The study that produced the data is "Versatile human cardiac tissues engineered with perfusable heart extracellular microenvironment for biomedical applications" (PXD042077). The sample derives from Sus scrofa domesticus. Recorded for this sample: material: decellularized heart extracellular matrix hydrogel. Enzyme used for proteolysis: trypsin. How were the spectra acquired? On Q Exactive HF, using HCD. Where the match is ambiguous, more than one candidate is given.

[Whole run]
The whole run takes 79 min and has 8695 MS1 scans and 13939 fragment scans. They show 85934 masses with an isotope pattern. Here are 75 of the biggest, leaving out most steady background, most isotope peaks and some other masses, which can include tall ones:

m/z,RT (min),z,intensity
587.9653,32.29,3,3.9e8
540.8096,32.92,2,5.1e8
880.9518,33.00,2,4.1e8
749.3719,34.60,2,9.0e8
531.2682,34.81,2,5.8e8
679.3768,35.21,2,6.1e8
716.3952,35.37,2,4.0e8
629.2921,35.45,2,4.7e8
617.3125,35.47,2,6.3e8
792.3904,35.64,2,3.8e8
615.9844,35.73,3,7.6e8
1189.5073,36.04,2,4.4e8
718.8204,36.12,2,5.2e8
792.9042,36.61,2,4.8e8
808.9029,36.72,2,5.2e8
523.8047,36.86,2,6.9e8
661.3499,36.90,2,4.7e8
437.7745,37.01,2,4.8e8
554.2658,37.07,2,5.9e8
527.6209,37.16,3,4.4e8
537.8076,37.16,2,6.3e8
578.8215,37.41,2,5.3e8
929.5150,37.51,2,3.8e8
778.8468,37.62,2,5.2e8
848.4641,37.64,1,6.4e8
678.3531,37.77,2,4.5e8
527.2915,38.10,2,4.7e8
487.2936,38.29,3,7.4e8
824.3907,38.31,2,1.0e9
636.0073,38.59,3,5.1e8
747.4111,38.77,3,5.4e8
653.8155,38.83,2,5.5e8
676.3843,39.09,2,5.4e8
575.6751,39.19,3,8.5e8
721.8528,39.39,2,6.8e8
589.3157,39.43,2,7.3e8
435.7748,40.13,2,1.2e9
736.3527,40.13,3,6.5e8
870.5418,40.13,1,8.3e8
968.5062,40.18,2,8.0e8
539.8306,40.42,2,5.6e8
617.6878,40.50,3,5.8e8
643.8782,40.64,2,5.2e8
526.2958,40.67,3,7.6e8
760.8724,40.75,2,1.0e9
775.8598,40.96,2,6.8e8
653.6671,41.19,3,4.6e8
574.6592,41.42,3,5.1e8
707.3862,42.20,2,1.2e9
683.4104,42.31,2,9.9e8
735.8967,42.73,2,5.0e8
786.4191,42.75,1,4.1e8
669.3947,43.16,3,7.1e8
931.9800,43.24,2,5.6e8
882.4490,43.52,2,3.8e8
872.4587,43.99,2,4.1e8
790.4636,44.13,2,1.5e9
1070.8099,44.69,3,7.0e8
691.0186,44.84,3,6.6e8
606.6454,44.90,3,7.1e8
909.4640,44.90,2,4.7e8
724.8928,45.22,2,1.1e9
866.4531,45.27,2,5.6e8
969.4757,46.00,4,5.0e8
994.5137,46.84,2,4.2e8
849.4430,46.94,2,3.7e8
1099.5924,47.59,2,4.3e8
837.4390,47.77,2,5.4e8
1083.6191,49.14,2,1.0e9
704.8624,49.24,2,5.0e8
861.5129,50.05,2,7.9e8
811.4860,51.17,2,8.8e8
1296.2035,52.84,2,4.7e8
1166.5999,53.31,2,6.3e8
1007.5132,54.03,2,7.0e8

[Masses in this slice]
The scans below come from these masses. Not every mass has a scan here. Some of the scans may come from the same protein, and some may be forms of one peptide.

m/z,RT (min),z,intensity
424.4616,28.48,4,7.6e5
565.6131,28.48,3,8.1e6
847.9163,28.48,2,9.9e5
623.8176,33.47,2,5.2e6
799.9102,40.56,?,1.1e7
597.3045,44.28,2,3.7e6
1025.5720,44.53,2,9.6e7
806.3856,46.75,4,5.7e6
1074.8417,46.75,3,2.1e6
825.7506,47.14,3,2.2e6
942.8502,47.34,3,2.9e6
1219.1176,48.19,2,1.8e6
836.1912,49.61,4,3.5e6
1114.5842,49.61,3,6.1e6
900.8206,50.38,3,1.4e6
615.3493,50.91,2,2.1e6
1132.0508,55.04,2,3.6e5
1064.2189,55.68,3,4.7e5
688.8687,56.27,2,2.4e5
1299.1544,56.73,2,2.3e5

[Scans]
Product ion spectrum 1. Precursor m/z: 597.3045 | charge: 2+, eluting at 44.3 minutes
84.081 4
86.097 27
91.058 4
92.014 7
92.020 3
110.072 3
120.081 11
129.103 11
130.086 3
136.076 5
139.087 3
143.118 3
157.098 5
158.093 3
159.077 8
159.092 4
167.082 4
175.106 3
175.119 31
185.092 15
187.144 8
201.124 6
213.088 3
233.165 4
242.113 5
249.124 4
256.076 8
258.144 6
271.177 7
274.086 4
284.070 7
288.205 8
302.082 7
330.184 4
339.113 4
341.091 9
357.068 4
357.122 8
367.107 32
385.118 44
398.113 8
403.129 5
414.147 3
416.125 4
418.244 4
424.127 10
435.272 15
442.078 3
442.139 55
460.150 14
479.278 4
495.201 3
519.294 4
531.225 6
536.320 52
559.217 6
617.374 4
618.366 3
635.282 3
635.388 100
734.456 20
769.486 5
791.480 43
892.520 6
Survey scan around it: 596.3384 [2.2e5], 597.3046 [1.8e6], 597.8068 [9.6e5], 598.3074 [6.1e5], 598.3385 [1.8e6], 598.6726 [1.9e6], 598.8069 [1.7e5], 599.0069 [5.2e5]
Fragment assignments: 635.39 [y5] | 442.14 [b5-18] | 536.32 [y4] | 385.12 [b4-18] | 791.48 [y7] | 175.12 [y1] | 86.10 [Imm-L/I] | 734.46 [y6] | 435.27 [y3] | 460.15 [b5] | 129.10 [int GV-28] | 120.08 [Imm-F] | 288.21 [y2] | 159.08 [int GT] | 271.18 [y2-17] | 302.08 [b3] | 284.07 [b3-18] | 258.14 [int TGV] | 892.52 [y8] | 531.23 [a6] | 559.22 [b6] | 201.12 [int VT] | 157.10 [int GV] | 403.13 [b4] | 418.24 [y3-17] | 274.09 [a3] | 249.12 [int TF] | 519.29 [y4-17] | 617.37 [y5-18] | 158.09 [y1-17] | 618.37 [y5-17]
Putative peptide: C[Pyro-carbamidomethyl]GTTGVVTFIR (likely)

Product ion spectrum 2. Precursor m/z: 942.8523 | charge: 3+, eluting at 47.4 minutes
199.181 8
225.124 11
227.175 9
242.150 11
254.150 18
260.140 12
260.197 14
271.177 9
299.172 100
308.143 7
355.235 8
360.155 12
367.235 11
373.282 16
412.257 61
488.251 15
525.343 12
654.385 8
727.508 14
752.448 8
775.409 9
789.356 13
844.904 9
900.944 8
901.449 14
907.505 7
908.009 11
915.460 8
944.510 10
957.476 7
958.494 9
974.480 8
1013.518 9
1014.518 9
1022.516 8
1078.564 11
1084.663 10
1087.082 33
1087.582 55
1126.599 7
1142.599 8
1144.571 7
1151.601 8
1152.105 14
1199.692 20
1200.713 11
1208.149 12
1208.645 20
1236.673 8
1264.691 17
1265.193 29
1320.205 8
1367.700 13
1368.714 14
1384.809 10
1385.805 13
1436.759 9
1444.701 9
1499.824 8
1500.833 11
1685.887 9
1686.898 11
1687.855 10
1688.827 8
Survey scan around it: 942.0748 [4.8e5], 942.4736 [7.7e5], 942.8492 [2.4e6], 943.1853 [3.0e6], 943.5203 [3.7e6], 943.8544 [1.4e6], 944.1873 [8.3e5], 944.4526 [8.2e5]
Fragment assignments: 299.17 [b2] | 412.26 [b3] | 1087.58 [y18^2 isotope] | 1087.08 [y18^2] | 1265.19 [y21^2 isotope] | 1199.69 [y10] | 1208.65 [y20^2 isotope] | 1264.69 [y21^2] | 373.28 [y3] | 488.25 [int PFDK] | 727.51 [y6] | 260.20 [y2] | 1152.11 [y19^2 isotope] | 789.36 [int PFDKWD] | 1385.81 [y12 isotope] | 1208.15 [y20^2] | 360.16 [int PFD] | 525.34 [b4] | 1500.83 [y13 isotope] | 242.15 [int QL] | 1078.56 [y18-17^2] | 908.01 [y15^2 isotope] | 1384.81 [y12] | 1084.66 [y9] | 227.18 [int LL] | 271.18 [a2] | 1499.82 [y13] | 1142.60 [y19-18^2] | 355.24 [int QLL] | 1320.21 [y22-17^2] | 654.39 [b5] | 1151.60 [y19^2] | 199.18 [int LL-28] | 907.51 [y15^2]
Putative peptide: [Carbamidomethyl]-LQLLEPFDKWDGKDLEDLQILIK (likely)

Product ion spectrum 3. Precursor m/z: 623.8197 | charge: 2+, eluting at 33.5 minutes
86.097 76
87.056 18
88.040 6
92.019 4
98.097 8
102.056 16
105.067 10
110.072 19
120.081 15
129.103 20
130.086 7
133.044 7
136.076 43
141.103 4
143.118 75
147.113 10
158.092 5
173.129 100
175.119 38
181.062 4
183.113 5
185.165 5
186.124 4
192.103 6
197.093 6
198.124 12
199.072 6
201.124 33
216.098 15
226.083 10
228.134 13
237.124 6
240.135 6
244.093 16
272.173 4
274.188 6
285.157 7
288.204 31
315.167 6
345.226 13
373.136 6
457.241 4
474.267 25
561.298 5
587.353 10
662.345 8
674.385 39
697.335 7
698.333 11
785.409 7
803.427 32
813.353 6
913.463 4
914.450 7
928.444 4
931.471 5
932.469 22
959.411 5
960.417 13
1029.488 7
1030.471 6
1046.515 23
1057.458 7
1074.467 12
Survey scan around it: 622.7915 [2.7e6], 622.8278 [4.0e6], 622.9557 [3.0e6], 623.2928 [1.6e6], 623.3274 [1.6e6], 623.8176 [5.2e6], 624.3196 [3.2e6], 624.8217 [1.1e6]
Fragment assignments: 173.13 [a2] | 86.10 [Imm-L/I] | 674.39 [y6] | 175.12 [y1] | 201.12 [b2] | 803.43 [y7] | 474.27 [y4] | 1046.52 [y9] | 932.47 [y8] | 87.06 [Imm-N] | 244.09 [int NE] | 102.06 [Imm-E] | 216.10 [int NE-28] | 345.23 [y3] | 228.13 [int LN] | 587.35 [y5] | 226.08 [int NE-18] | 1029.49 [y9-17] | 315.17 [b3] | 274.19 [y2] | 373.14 [int NEE] | 158.09 [y1-17] | 183.11 [b2-18] | 457.24 [y4-17]
Putative peptide: SLNEESIEAVR (near certain)

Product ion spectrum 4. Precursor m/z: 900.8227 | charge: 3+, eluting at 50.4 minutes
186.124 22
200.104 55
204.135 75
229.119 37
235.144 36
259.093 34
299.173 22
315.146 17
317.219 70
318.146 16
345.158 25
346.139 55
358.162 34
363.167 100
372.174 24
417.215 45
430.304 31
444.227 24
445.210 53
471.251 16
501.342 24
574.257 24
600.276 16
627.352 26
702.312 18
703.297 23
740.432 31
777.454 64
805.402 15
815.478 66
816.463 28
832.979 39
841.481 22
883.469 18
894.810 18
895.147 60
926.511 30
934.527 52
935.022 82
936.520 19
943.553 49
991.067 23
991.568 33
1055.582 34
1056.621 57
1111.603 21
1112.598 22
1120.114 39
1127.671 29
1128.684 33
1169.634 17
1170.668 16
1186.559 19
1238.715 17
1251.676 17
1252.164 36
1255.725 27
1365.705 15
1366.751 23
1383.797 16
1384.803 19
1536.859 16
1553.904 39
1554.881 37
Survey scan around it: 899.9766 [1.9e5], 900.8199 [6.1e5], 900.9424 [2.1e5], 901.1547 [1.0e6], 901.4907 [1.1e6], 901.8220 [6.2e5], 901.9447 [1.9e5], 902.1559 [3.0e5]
Fragment assignments: 363.17 [b3] | 935.02 [y17^2 isotope] | 204.14 [y2] | 317.22 [y3] | 777.45 [y15^2] | 895.15 [precursor-17^3] | 346.14 [b3-17] | 200.10 [b2] | 445.21 [b4-17] | 934.53 [y17^2] | 943.55 [y9] | 1120.11 [y20^2] | 832.98 [y16-17^2] | 1553.90 [y15] | 229.12 [int VE] | 1055.58 [y19^2] | 358.16 [int VEE] | 259.09 [int EE] | 991.57 [y18^2 isotope] | 1128.68 [y11 isotope] | 430.30 [y4] | 740.43 [y7-18] | 1127.67 [y11] | 1255.73 [y12] | 345.16 [b3-18] | 372.17 [int EEL] | 444.23 [b4-18] | 501.34 [y5] | 574.26 [b5-17] | 991.07 [y18^2] | 1366.75 [y13-17] | 703.30 [b6-17] | 841.48 [y16^2] | 299.17 [int QGL] | 186.12 [y2-18] | 1111.60 [y20-17^2] | 1186.56 [b10-18] | 1384.80 [y13 isotope] | 702.31 [b6-18] | 894.81 [precursor-18^3] | 1238.72 [y12-17] | 1169.63 [y21^2] | 315.15 [int WQ] | 1383.80 [y13] | 1536.86 [y15-17]
Putative peptide: QAYVEELWQGLQQALKGQEALLGK (near certain)

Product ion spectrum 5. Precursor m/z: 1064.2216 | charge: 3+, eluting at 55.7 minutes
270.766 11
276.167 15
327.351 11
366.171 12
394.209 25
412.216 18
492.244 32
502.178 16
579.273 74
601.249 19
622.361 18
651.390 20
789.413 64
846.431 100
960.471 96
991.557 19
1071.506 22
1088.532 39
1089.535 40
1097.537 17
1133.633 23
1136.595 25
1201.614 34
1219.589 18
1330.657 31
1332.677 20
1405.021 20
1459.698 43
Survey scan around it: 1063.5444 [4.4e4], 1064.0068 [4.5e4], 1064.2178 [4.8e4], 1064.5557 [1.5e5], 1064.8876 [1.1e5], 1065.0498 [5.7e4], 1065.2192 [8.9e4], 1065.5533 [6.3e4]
Fragment assignments: 846.43 [y8] | 960.47 [y9] | 579.27 [y5] | 789.41 [y7] | 1459.70 [y13] | 1089.54 [y10 isotope] | 1088.53 [y10] | 1201.61 [y11] | 492.24 [y4] | 1330.66 [y12] | 394.21 [b4-18] | 1133.63 [b12] | 1071.51 [y10-17] | 1332.68 [y26-18^2] | 991.56 [b10] | 412.22 [b4] | 1219.59 [y24-18^2] | 622.36 [b6] | 276.17 [y2]
Putative peptide: QSPVPILQGAAALADDLAEELQNGPLSSETR (very likely)

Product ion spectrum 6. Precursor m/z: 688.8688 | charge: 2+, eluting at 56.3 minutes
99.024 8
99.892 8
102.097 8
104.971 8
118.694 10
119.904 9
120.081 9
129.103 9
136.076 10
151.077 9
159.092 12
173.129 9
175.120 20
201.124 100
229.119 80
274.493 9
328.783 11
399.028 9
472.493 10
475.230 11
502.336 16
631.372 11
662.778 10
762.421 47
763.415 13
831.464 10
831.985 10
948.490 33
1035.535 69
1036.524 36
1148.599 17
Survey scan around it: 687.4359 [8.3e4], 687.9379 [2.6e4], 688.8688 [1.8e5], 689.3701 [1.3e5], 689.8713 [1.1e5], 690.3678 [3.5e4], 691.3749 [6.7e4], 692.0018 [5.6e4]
Fragment assignments: 201.12 [a2] | 229.12 [b2] | 1035.54 [y8] | 762.42 [y6] | 948.49 [y7] | 175.12 [y1] | 1148.60 [y9] | 502.34 [y4] | 159.09 [Imm-W] | 631.37 [y5]
Putative peptide: DLLSWMETIIR (near certain)

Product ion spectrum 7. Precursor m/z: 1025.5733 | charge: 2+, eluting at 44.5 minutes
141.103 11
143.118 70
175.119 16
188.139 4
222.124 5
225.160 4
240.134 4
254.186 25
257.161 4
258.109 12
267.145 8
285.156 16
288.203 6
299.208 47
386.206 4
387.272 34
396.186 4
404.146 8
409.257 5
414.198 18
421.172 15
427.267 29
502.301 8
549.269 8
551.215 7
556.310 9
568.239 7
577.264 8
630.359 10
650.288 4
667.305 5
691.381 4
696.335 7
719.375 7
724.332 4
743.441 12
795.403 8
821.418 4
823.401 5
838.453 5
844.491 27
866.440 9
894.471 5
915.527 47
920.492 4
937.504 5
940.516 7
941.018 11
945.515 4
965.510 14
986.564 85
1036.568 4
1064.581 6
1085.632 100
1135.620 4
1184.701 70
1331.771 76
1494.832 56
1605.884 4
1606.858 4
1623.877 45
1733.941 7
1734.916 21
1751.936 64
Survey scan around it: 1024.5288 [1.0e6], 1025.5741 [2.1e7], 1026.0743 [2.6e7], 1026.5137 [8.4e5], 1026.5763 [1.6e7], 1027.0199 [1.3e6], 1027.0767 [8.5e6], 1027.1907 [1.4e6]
Fragment assignments: 1085.63 [y10] | 986.56 [y9] | 1184.70 [y11] | 175.12 [y1] | 965.51 [b10] | 866.44 [b9] | 1064.58 [b11] | 257.16 [y2-17]
Putative peptide: HLVSSASPSVVLSTKPADVR (long shot) or GGIGLTGRPPSGIRPSSGNIR with an M+1 precursor (long shot)
Different peptides fit this precursor.

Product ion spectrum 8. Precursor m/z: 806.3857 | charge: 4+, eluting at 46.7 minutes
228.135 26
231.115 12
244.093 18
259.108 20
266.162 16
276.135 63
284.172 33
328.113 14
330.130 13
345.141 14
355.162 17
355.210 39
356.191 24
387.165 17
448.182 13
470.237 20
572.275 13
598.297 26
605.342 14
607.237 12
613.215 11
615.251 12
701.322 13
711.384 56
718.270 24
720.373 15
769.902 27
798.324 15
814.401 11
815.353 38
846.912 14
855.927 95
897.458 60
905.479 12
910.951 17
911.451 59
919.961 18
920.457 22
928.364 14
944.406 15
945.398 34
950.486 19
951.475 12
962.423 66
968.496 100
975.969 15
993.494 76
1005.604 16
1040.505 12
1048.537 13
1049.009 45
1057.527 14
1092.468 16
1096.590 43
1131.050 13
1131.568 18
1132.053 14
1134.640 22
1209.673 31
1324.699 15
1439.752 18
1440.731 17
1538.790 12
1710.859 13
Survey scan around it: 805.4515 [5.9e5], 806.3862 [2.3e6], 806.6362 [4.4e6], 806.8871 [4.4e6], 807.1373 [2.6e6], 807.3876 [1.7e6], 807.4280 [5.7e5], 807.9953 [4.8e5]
Fragment assignments: 968.50 [y8] | 855.93 [y15^2] | 993.49 [y17^2] | 962.42 [b8] | 276.14 [int FQ] | 897.46 [y7] | 911.45 [y16-17^2] | 711.38 [y6] | 1049.01 [y18-17^2] | 1096.59 [y9] | 355.21 [y3] | 815.35 [b7] | 945.40 [b8-17] | 284.17 [y2] | 1209.67 [y10] | 769.90 [y13^2] | 598.30 [y5] | 228.14 [b2] | 356.19 [b3] | 920.46 [y16^2 isotope] | 470.24 [y4] | 950.49 [y8-18] | 1439.75 [y12] | 919.96 [y16^2] | 244.09 [int QD] | 910.95 [y16-18^2] | 1092.47 [b9-17] | 266.16 [y2-18] | 720.37 [y12^2] | 1324.70 [y11] | 944.41 [b8-18] | 798.32 [b7-17] | 1057.53 [y18^2] | 345.14 [int QDT] | 846.91 [y15-18^2] | 605.34 [y10^2] | 701.32 [b6] | 1710.86 [y15] | 448.18 [int FQGD] | 1131.05 [y19^2] | 330.13 [int DVD] | 572.28 [b5] | 1538.79 [y13] | 951.48 [y8-17]
Putative peptide: NLQDTENFFQFQGDVDDLKAWLQDAHK (near certain)

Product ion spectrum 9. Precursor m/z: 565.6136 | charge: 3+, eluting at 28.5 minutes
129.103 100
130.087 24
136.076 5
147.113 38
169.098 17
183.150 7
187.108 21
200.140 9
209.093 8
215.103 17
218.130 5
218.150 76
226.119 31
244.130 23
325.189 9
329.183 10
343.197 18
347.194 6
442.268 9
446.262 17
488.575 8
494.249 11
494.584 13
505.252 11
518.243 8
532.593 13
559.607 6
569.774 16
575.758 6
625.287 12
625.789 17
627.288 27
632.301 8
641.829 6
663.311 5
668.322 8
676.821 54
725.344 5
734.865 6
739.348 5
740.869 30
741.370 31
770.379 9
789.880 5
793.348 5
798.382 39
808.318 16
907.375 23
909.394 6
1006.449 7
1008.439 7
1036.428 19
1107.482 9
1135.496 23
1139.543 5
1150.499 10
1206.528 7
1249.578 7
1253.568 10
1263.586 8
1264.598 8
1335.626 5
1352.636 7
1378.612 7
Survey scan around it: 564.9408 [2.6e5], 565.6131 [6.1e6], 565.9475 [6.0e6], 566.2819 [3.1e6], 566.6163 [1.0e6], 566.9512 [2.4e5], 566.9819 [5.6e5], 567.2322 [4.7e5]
Fragment assignments: 129.10 [y1-18] | 218.15 [y2] | 676.82 [y11^2] | 798.38 [y13^2] | 147.11 [y1] | 741.37 [y12^2 isotope] | 740.87 [y12^2] | 627.29 [y10^2] | 130.09 [y1-17] | 244.13 [int DK] | 187.11 [a2] | 343.20 [b3] | 215.10 [b2] | 625.79 [b10^2 isotope] | 446.26 [y4] | 569.77 [y9^2] | 532.59 [y13^3] | 494.58 [y12^3 isotope] | 625.29 [b10^2] | 494.25 [y12^3] | 505.25 [y8^2] | 329.18 [y3-18] | 1253.57 [y10] | 442.27 [b4] | 325.19 [b3-18] | 200.14 [y2-18] | 668.32 [b6-18] | 1352.64 [y11] | 1249.58 [b10] | 347.19 [y3] | 559.61 [precursor-18^3] | 739.35 [b12^2] | 136.08 [Imm-Y]
Putative peptide: VDKVDEERYDVEAK (near certain)

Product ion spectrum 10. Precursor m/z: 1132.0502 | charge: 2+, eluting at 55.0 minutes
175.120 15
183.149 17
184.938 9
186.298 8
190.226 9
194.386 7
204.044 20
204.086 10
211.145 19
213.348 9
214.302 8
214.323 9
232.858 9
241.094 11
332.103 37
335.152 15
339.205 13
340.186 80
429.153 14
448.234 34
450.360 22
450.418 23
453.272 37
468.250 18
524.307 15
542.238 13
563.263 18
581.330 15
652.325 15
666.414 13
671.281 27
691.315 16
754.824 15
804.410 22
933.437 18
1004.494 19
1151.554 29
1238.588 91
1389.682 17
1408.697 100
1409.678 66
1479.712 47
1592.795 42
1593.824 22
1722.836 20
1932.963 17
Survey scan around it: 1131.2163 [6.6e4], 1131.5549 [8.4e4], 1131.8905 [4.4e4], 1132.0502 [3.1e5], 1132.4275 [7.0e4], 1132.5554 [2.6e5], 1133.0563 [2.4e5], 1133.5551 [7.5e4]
Fragment assignments: 1408.70 [y12] | 1238.59 [y10] | 340.19 [int PLE] | 1479.71 [y13] | 1592.80 [y14] | 453.27 [int PLEL] | 332.10 [b2] | 448.23 [y3] | 1151.55 [y9] | 671.28 [b5] | 804.41 [y6] | 204.04 [b1] | 211.15 [int PL] | 1004.49 [y8] | 563.26 [y4] | 933.44 [y7] | 468.25 [int QPLE] | 183.15 [int PL-28] | 691.32 [y5] | 335.15 [y2] | 175.12 [y1] | 581.33 [int PLELAG] | 524.31 [int PLELA] | 429.15 [b3] | 339.21 [int QPL] | 542.24 [b4]
Putative peptide: [Carbamyl]-C[Carbamidomethyl]QPLELAGLSFAELQDLC[Carbamidomethyl]R (very likely)

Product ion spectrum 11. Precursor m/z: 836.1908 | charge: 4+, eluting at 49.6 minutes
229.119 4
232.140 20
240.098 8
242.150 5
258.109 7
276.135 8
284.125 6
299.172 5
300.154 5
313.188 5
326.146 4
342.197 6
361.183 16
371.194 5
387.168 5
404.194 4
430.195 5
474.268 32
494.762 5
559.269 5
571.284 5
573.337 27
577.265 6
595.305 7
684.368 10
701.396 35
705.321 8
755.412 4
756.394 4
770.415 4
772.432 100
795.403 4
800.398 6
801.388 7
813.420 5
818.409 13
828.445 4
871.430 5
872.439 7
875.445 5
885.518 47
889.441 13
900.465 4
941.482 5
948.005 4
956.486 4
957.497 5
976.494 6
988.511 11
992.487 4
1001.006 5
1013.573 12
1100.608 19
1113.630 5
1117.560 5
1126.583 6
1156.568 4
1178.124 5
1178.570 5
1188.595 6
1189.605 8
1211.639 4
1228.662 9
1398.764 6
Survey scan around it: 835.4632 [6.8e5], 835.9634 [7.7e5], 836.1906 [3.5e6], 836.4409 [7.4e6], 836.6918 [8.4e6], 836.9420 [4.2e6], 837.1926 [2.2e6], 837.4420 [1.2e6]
Fragment assignments: 772.43 [y7] | 885.52 [y8] | 701.40 [y6] | 474.27 [y4] | 573.34 [y5] | 232.14 [y2] | 1100.61 [y10] | 361.18 [y3] | 889.44 [b8] | 818.41 [b7] | 1013.57 [y9] | 988.51 [b9] | 684.37 [y6-17] | 1228.66 [y11] | 276.14 [int QF] | 240.10 [int EQ-18] | 1189.61 [b11 isotope] | 705.32 [b6] | 258.11 [int EQ] | 801.39 [b7-17] | 284.13 [b3-18] | 800.40 [b7-18] | 1188.60 [b11] | 1398.76 [y13] | 342.20 [y6-18^2] | 577.27 [b5] | 1117.56 [b10] | 871.43 [b8-18] | 1001.01 [b18^2] | 242.15 [int QL] | 299.17 [int QGL] | 430.20 [b4] | 371.19 [int LEQ] | 313.19 [int QLA] | 300.15 [int AVE] | 229.12 [int VE] | 948.01 [y17-17^2] | 1211.64 [y11-17] | 404.19 [int QFQ] | 992.49 [b18-17^2] | 755.41 [y7-17] | 1156.57 [b21-17^2]
Putative peptide: ATEQFQLAVEALEQEKQGLQSQIAQVLEGR (near certain)

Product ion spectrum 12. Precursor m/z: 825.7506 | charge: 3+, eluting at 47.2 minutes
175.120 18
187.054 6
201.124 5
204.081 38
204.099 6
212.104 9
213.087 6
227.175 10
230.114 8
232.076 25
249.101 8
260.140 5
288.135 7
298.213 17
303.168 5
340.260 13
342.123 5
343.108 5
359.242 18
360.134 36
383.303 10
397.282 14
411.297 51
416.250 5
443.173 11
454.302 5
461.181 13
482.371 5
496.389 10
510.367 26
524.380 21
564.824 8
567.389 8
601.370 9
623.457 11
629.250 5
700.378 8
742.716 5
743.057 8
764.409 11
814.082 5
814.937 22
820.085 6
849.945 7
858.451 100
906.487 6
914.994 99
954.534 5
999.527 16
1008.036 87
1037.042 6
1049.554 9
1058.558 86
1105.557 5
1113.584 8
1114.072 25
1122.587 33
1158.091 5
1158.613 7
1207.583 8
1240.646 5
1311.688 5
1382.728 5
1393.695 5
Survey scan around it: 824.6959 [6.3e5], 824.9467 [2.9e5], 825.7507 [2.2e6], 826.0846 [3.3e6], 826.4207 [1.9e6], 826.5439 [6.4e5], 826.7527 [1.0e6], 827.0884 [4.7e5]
Fragment assignments: 858.45 [y15^2] | 914.99 [y16^2] | 1008.04 [y17^2] | 1058.56 [y18^2] | 204.08 [a2] | 360.13 [b3] | 1122.59 [y19^2] | 1114.07 [y19-17^2] | 232.08 [b2] | 814.94 [y14^2] | 175.12 [y1] | 359.24 [y3] | 999.53 [y17-17^2] | 461.18 [b4] | 764.41 [y13^2] | 443.17 [b4-18] | 212.10 [int QT-18] | 601.37 [y5] | 1049.55 [y18-18^2] | 1113.58 [y19-18^2] | 564.82 [y9^2] | 230.11 [int QT] | 700.38 [y12^2] | 849.95 [y15-17^2] | 288.14 [int TW] | 906.49 [y16-17^2] | 260.14 [int TW-28] | 1240.65 [y10-17] | 343.11 [b3-17] | 1382.73 [y12-17] | 201.12 [int LS] | 1311.69 [y11-17] | 342.12 [b3-18] | 629.25 [b5-18]
Putative peptide: C[Carbamidomethyl]AQTWLSTQAAELERELEALR (near certain)

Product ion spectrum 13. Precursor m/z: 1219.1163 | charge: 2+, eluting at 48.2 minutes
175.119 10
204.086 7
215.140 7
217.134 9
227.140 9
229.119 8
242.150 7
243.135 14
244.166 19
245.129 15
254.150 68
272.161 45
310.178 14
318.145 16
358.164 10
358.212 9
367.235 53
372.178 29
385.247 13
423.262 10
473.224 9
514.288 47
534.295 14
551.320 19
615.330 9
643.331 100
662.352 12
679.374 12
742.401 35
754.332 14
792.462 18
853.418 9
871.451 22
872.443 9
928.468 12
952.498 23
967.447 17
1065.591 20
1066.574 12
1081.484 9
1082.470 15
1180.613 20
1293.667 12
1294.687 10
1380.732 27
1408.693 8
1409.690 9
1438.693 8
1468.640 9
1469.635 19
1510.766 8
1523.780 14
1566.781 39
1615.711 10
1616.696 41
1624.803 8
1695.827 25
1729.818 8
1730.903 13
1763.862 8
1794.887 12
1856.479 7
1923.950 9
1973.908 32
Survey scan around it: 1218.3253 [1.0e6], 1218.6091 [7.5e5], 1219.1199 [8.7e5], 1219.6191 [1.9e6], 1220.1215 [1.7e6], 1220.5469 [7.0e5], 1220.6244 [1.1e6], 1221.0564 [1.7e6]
Fragment assignments: 643.33 [b5] | 254.15 [b2-18] | 367.24 [b3-18] | 514.29 [b4] | 272.16 [b2] | 1566.78 [y13] | 742.40 [b6] | 372.18 [int LEE] | 1380.73 [y11] | 1695.83 [y14] | 952.50 [y7] | 871.45 [b7] | 1180.61 [y9] | 1065.59 [y8] | 551.32 [y4] | 244.17 [a2] | 792.46 [y6] | 310.18 [y2] | 243.14 [int LE] | 534.30 [y4-17] | 385.25 [b3] | 1293.67 [y10] | 1794.89 [y15] | 662.35 [y5-17] | 928.47 [b8] | 679.37 [y5] | 358.16 [int EEV] | 423.26 [y3] | 853.42 [b7-18] | 1923.95 [y16] | 473.22 [int TLEE] | 229.12 [int EV] | 215.14 [int TL] | 242.15 [int LQ]
Putative peptide: [Carbamidomethyl]-ITLEEVEGESLDLC[Carbamidomethyl]LQQLYK (likely)

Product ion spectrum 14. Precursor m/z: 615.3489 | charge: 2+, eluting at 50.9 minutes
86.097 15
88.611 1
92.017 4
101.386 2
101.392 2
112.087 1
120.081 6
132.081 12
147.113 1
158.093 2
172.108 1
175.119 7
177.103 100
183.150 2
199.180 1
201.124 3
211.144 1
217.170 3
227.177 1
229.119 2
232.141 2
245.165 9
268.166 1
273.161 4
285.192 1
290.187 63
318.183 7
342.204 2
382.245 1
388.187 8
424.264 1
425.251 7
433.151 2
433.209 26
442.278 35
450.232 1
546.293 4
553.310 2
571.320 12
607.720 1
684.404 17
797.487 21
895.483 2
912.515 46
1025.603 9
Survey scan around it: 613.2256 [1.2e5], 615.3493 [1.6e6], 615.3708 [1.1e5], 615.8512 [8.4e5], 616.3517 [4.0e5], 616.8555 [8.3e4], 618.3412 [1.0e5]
Fragment assignments: 177.10 [a1] | 290.19 [a2] | 912.52 [y8] | 442.28 [y4] | 433.21 [b3] | 797.49 [y7] | 684.40 [y6] | 86.10 [Imm-L/I] | 571.32 [y5] | 1025.60 [y9] | 318.18 [b2] | 425.25 [y4-17] | 175.12 [y1] | 120.08 [Imm-F] | 546.29 [b4] | 201.12 [int LD-28] | 232.14 [y2] | 229.12 [int LD] | 895.48 [y8-17] | 183.15 [int PL-28] | 342.20 [int LDL] | 553.31 [y5-18] | 158.09 [y1-17] | 424.26 [y4-18] | 211.14 [int PL] | 227.18 [int LL] | 268.17 [int PLG] | 199.18 [int LL-28] | 112.09 [Imm-R-17]
Putative peptide: [Carbamidomethyl]-FLDLLEPLGR (very likely)

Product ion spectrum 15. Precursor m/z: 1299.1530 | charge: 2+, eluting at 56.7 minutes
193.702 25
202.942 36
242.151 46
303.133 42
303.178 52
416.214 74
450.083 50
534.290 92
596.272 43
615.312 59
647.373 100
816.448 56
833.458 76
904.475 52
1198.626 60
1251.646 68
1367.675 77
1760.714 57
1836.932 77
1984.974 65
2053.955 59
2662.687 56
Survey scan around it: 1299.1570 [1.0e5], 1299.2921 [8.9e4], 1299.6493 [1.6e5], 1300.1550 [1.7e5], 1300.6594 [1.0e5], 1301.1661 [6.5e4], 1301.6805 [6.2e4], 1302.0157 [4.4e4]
Fragment assignments: 647.37 [y6] | 534.29 [y5] | 833.46 [y7] | 416.21 [b4] | 1251.65 [y11] | 615.31 [b6] | 904.48 [y8] | 242.15 [int QL] | 303.13 [b3]
Putative peptide: SSQLQAFLQDLDAFEAWLSTAQK (very likely)

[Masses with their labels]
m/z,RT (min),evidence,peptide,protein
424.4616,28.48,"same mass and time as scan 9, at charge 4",VDKVDEERYDVEAK,TNNI3
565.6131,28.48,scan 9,VDKVDEERYDVEAK,TNNI3
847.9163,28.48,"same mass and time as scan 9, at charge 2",VDKVDEERYDVEAK,TNNI3
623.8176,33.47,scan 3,SLNEESIEAVR,NES
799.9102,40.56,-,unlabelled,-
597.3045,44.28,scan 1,C[Pyro-carbamidomethyl]GTTGVVTFIR (uncertain),"PPM1E, if the peptide is right"
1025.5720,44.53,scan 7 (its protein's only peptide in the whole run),HLVSSASPSVVLSTKPADVR (only a guess),"C2CD2, if the peptide is right (rests on one peptide)"
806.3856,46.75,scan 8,NLQDTENFFQFQGDVDDLKAWLQDAHK,SPTB
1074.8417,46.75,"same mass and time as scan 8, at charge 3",NLQDTENFFQFQGDVDDLKAWLQDAHK,SPTB
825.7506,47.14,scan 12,C[Carbamidomethyl]AQTWLSTQAAELERELEALR,NES
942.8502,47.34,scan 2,[Carbamidomethyl]-LQLLEPFDKWDGKDLEDLQILIK (uncertain),"ACO2, if the peptide is right"
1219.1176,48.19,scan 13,[Carbamidomethyl]-ITLEEVEGESLDLC[Carbamidomethyl]LQQLYK (uncertain),"PPM1E, if the peptide is right"
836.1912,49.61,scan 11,ATEQFQLAVEALEQEKQGLQSQIAQVLEGR,NES
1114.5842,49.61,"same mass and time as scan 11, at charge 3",ATEQFQLAVEALEQEKQGLQSQIAQVLEGR,NES
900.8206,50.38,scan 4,QAYVEELWQGLQQALKGQEALLGK,SPTB
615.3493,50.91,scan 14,[Carbamidomethyl]-FLDLLEPLGR,SPTB
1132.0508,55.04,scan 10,[Carbamyl]-C[Carbamidomethyl]QPLELAGLSFAELQDLC[Carbamidomethyl]R,TNNI3
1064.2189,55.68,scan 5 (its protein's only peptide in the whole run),QSPVPILQGAAALADDLAEELQNGPLSSETR,MPP7 (rests on one peptide)
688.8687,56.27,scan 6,DLLSWMETIIR,SPTB
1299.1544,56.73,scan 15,SSQLQAFLQDLDAFEAWLSTAQK,SPTB

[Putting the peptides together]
- Scans 3, 11 and 12: 3 peptides of Nestin (NES, I3LNY6). These scans cover residues 243-263, 378-407 and 969-979 of its 1764 residues.
- Scans 4, 6, 8, 14 and 15: 5 peptides of Spectrin beta chain (SPTB, A0A4X1UEV8). These scans cover residues 842-868, 1140-1186, 1564-1573 and 2018-2028 of its 2434 residues.
- Scans 9 and 10: 2 peptides of Troponin I, cardiac muscle (TNNI3, A0A8D1N9E9). These scans cover residues 143-161 and 167-180 of its 273 residues.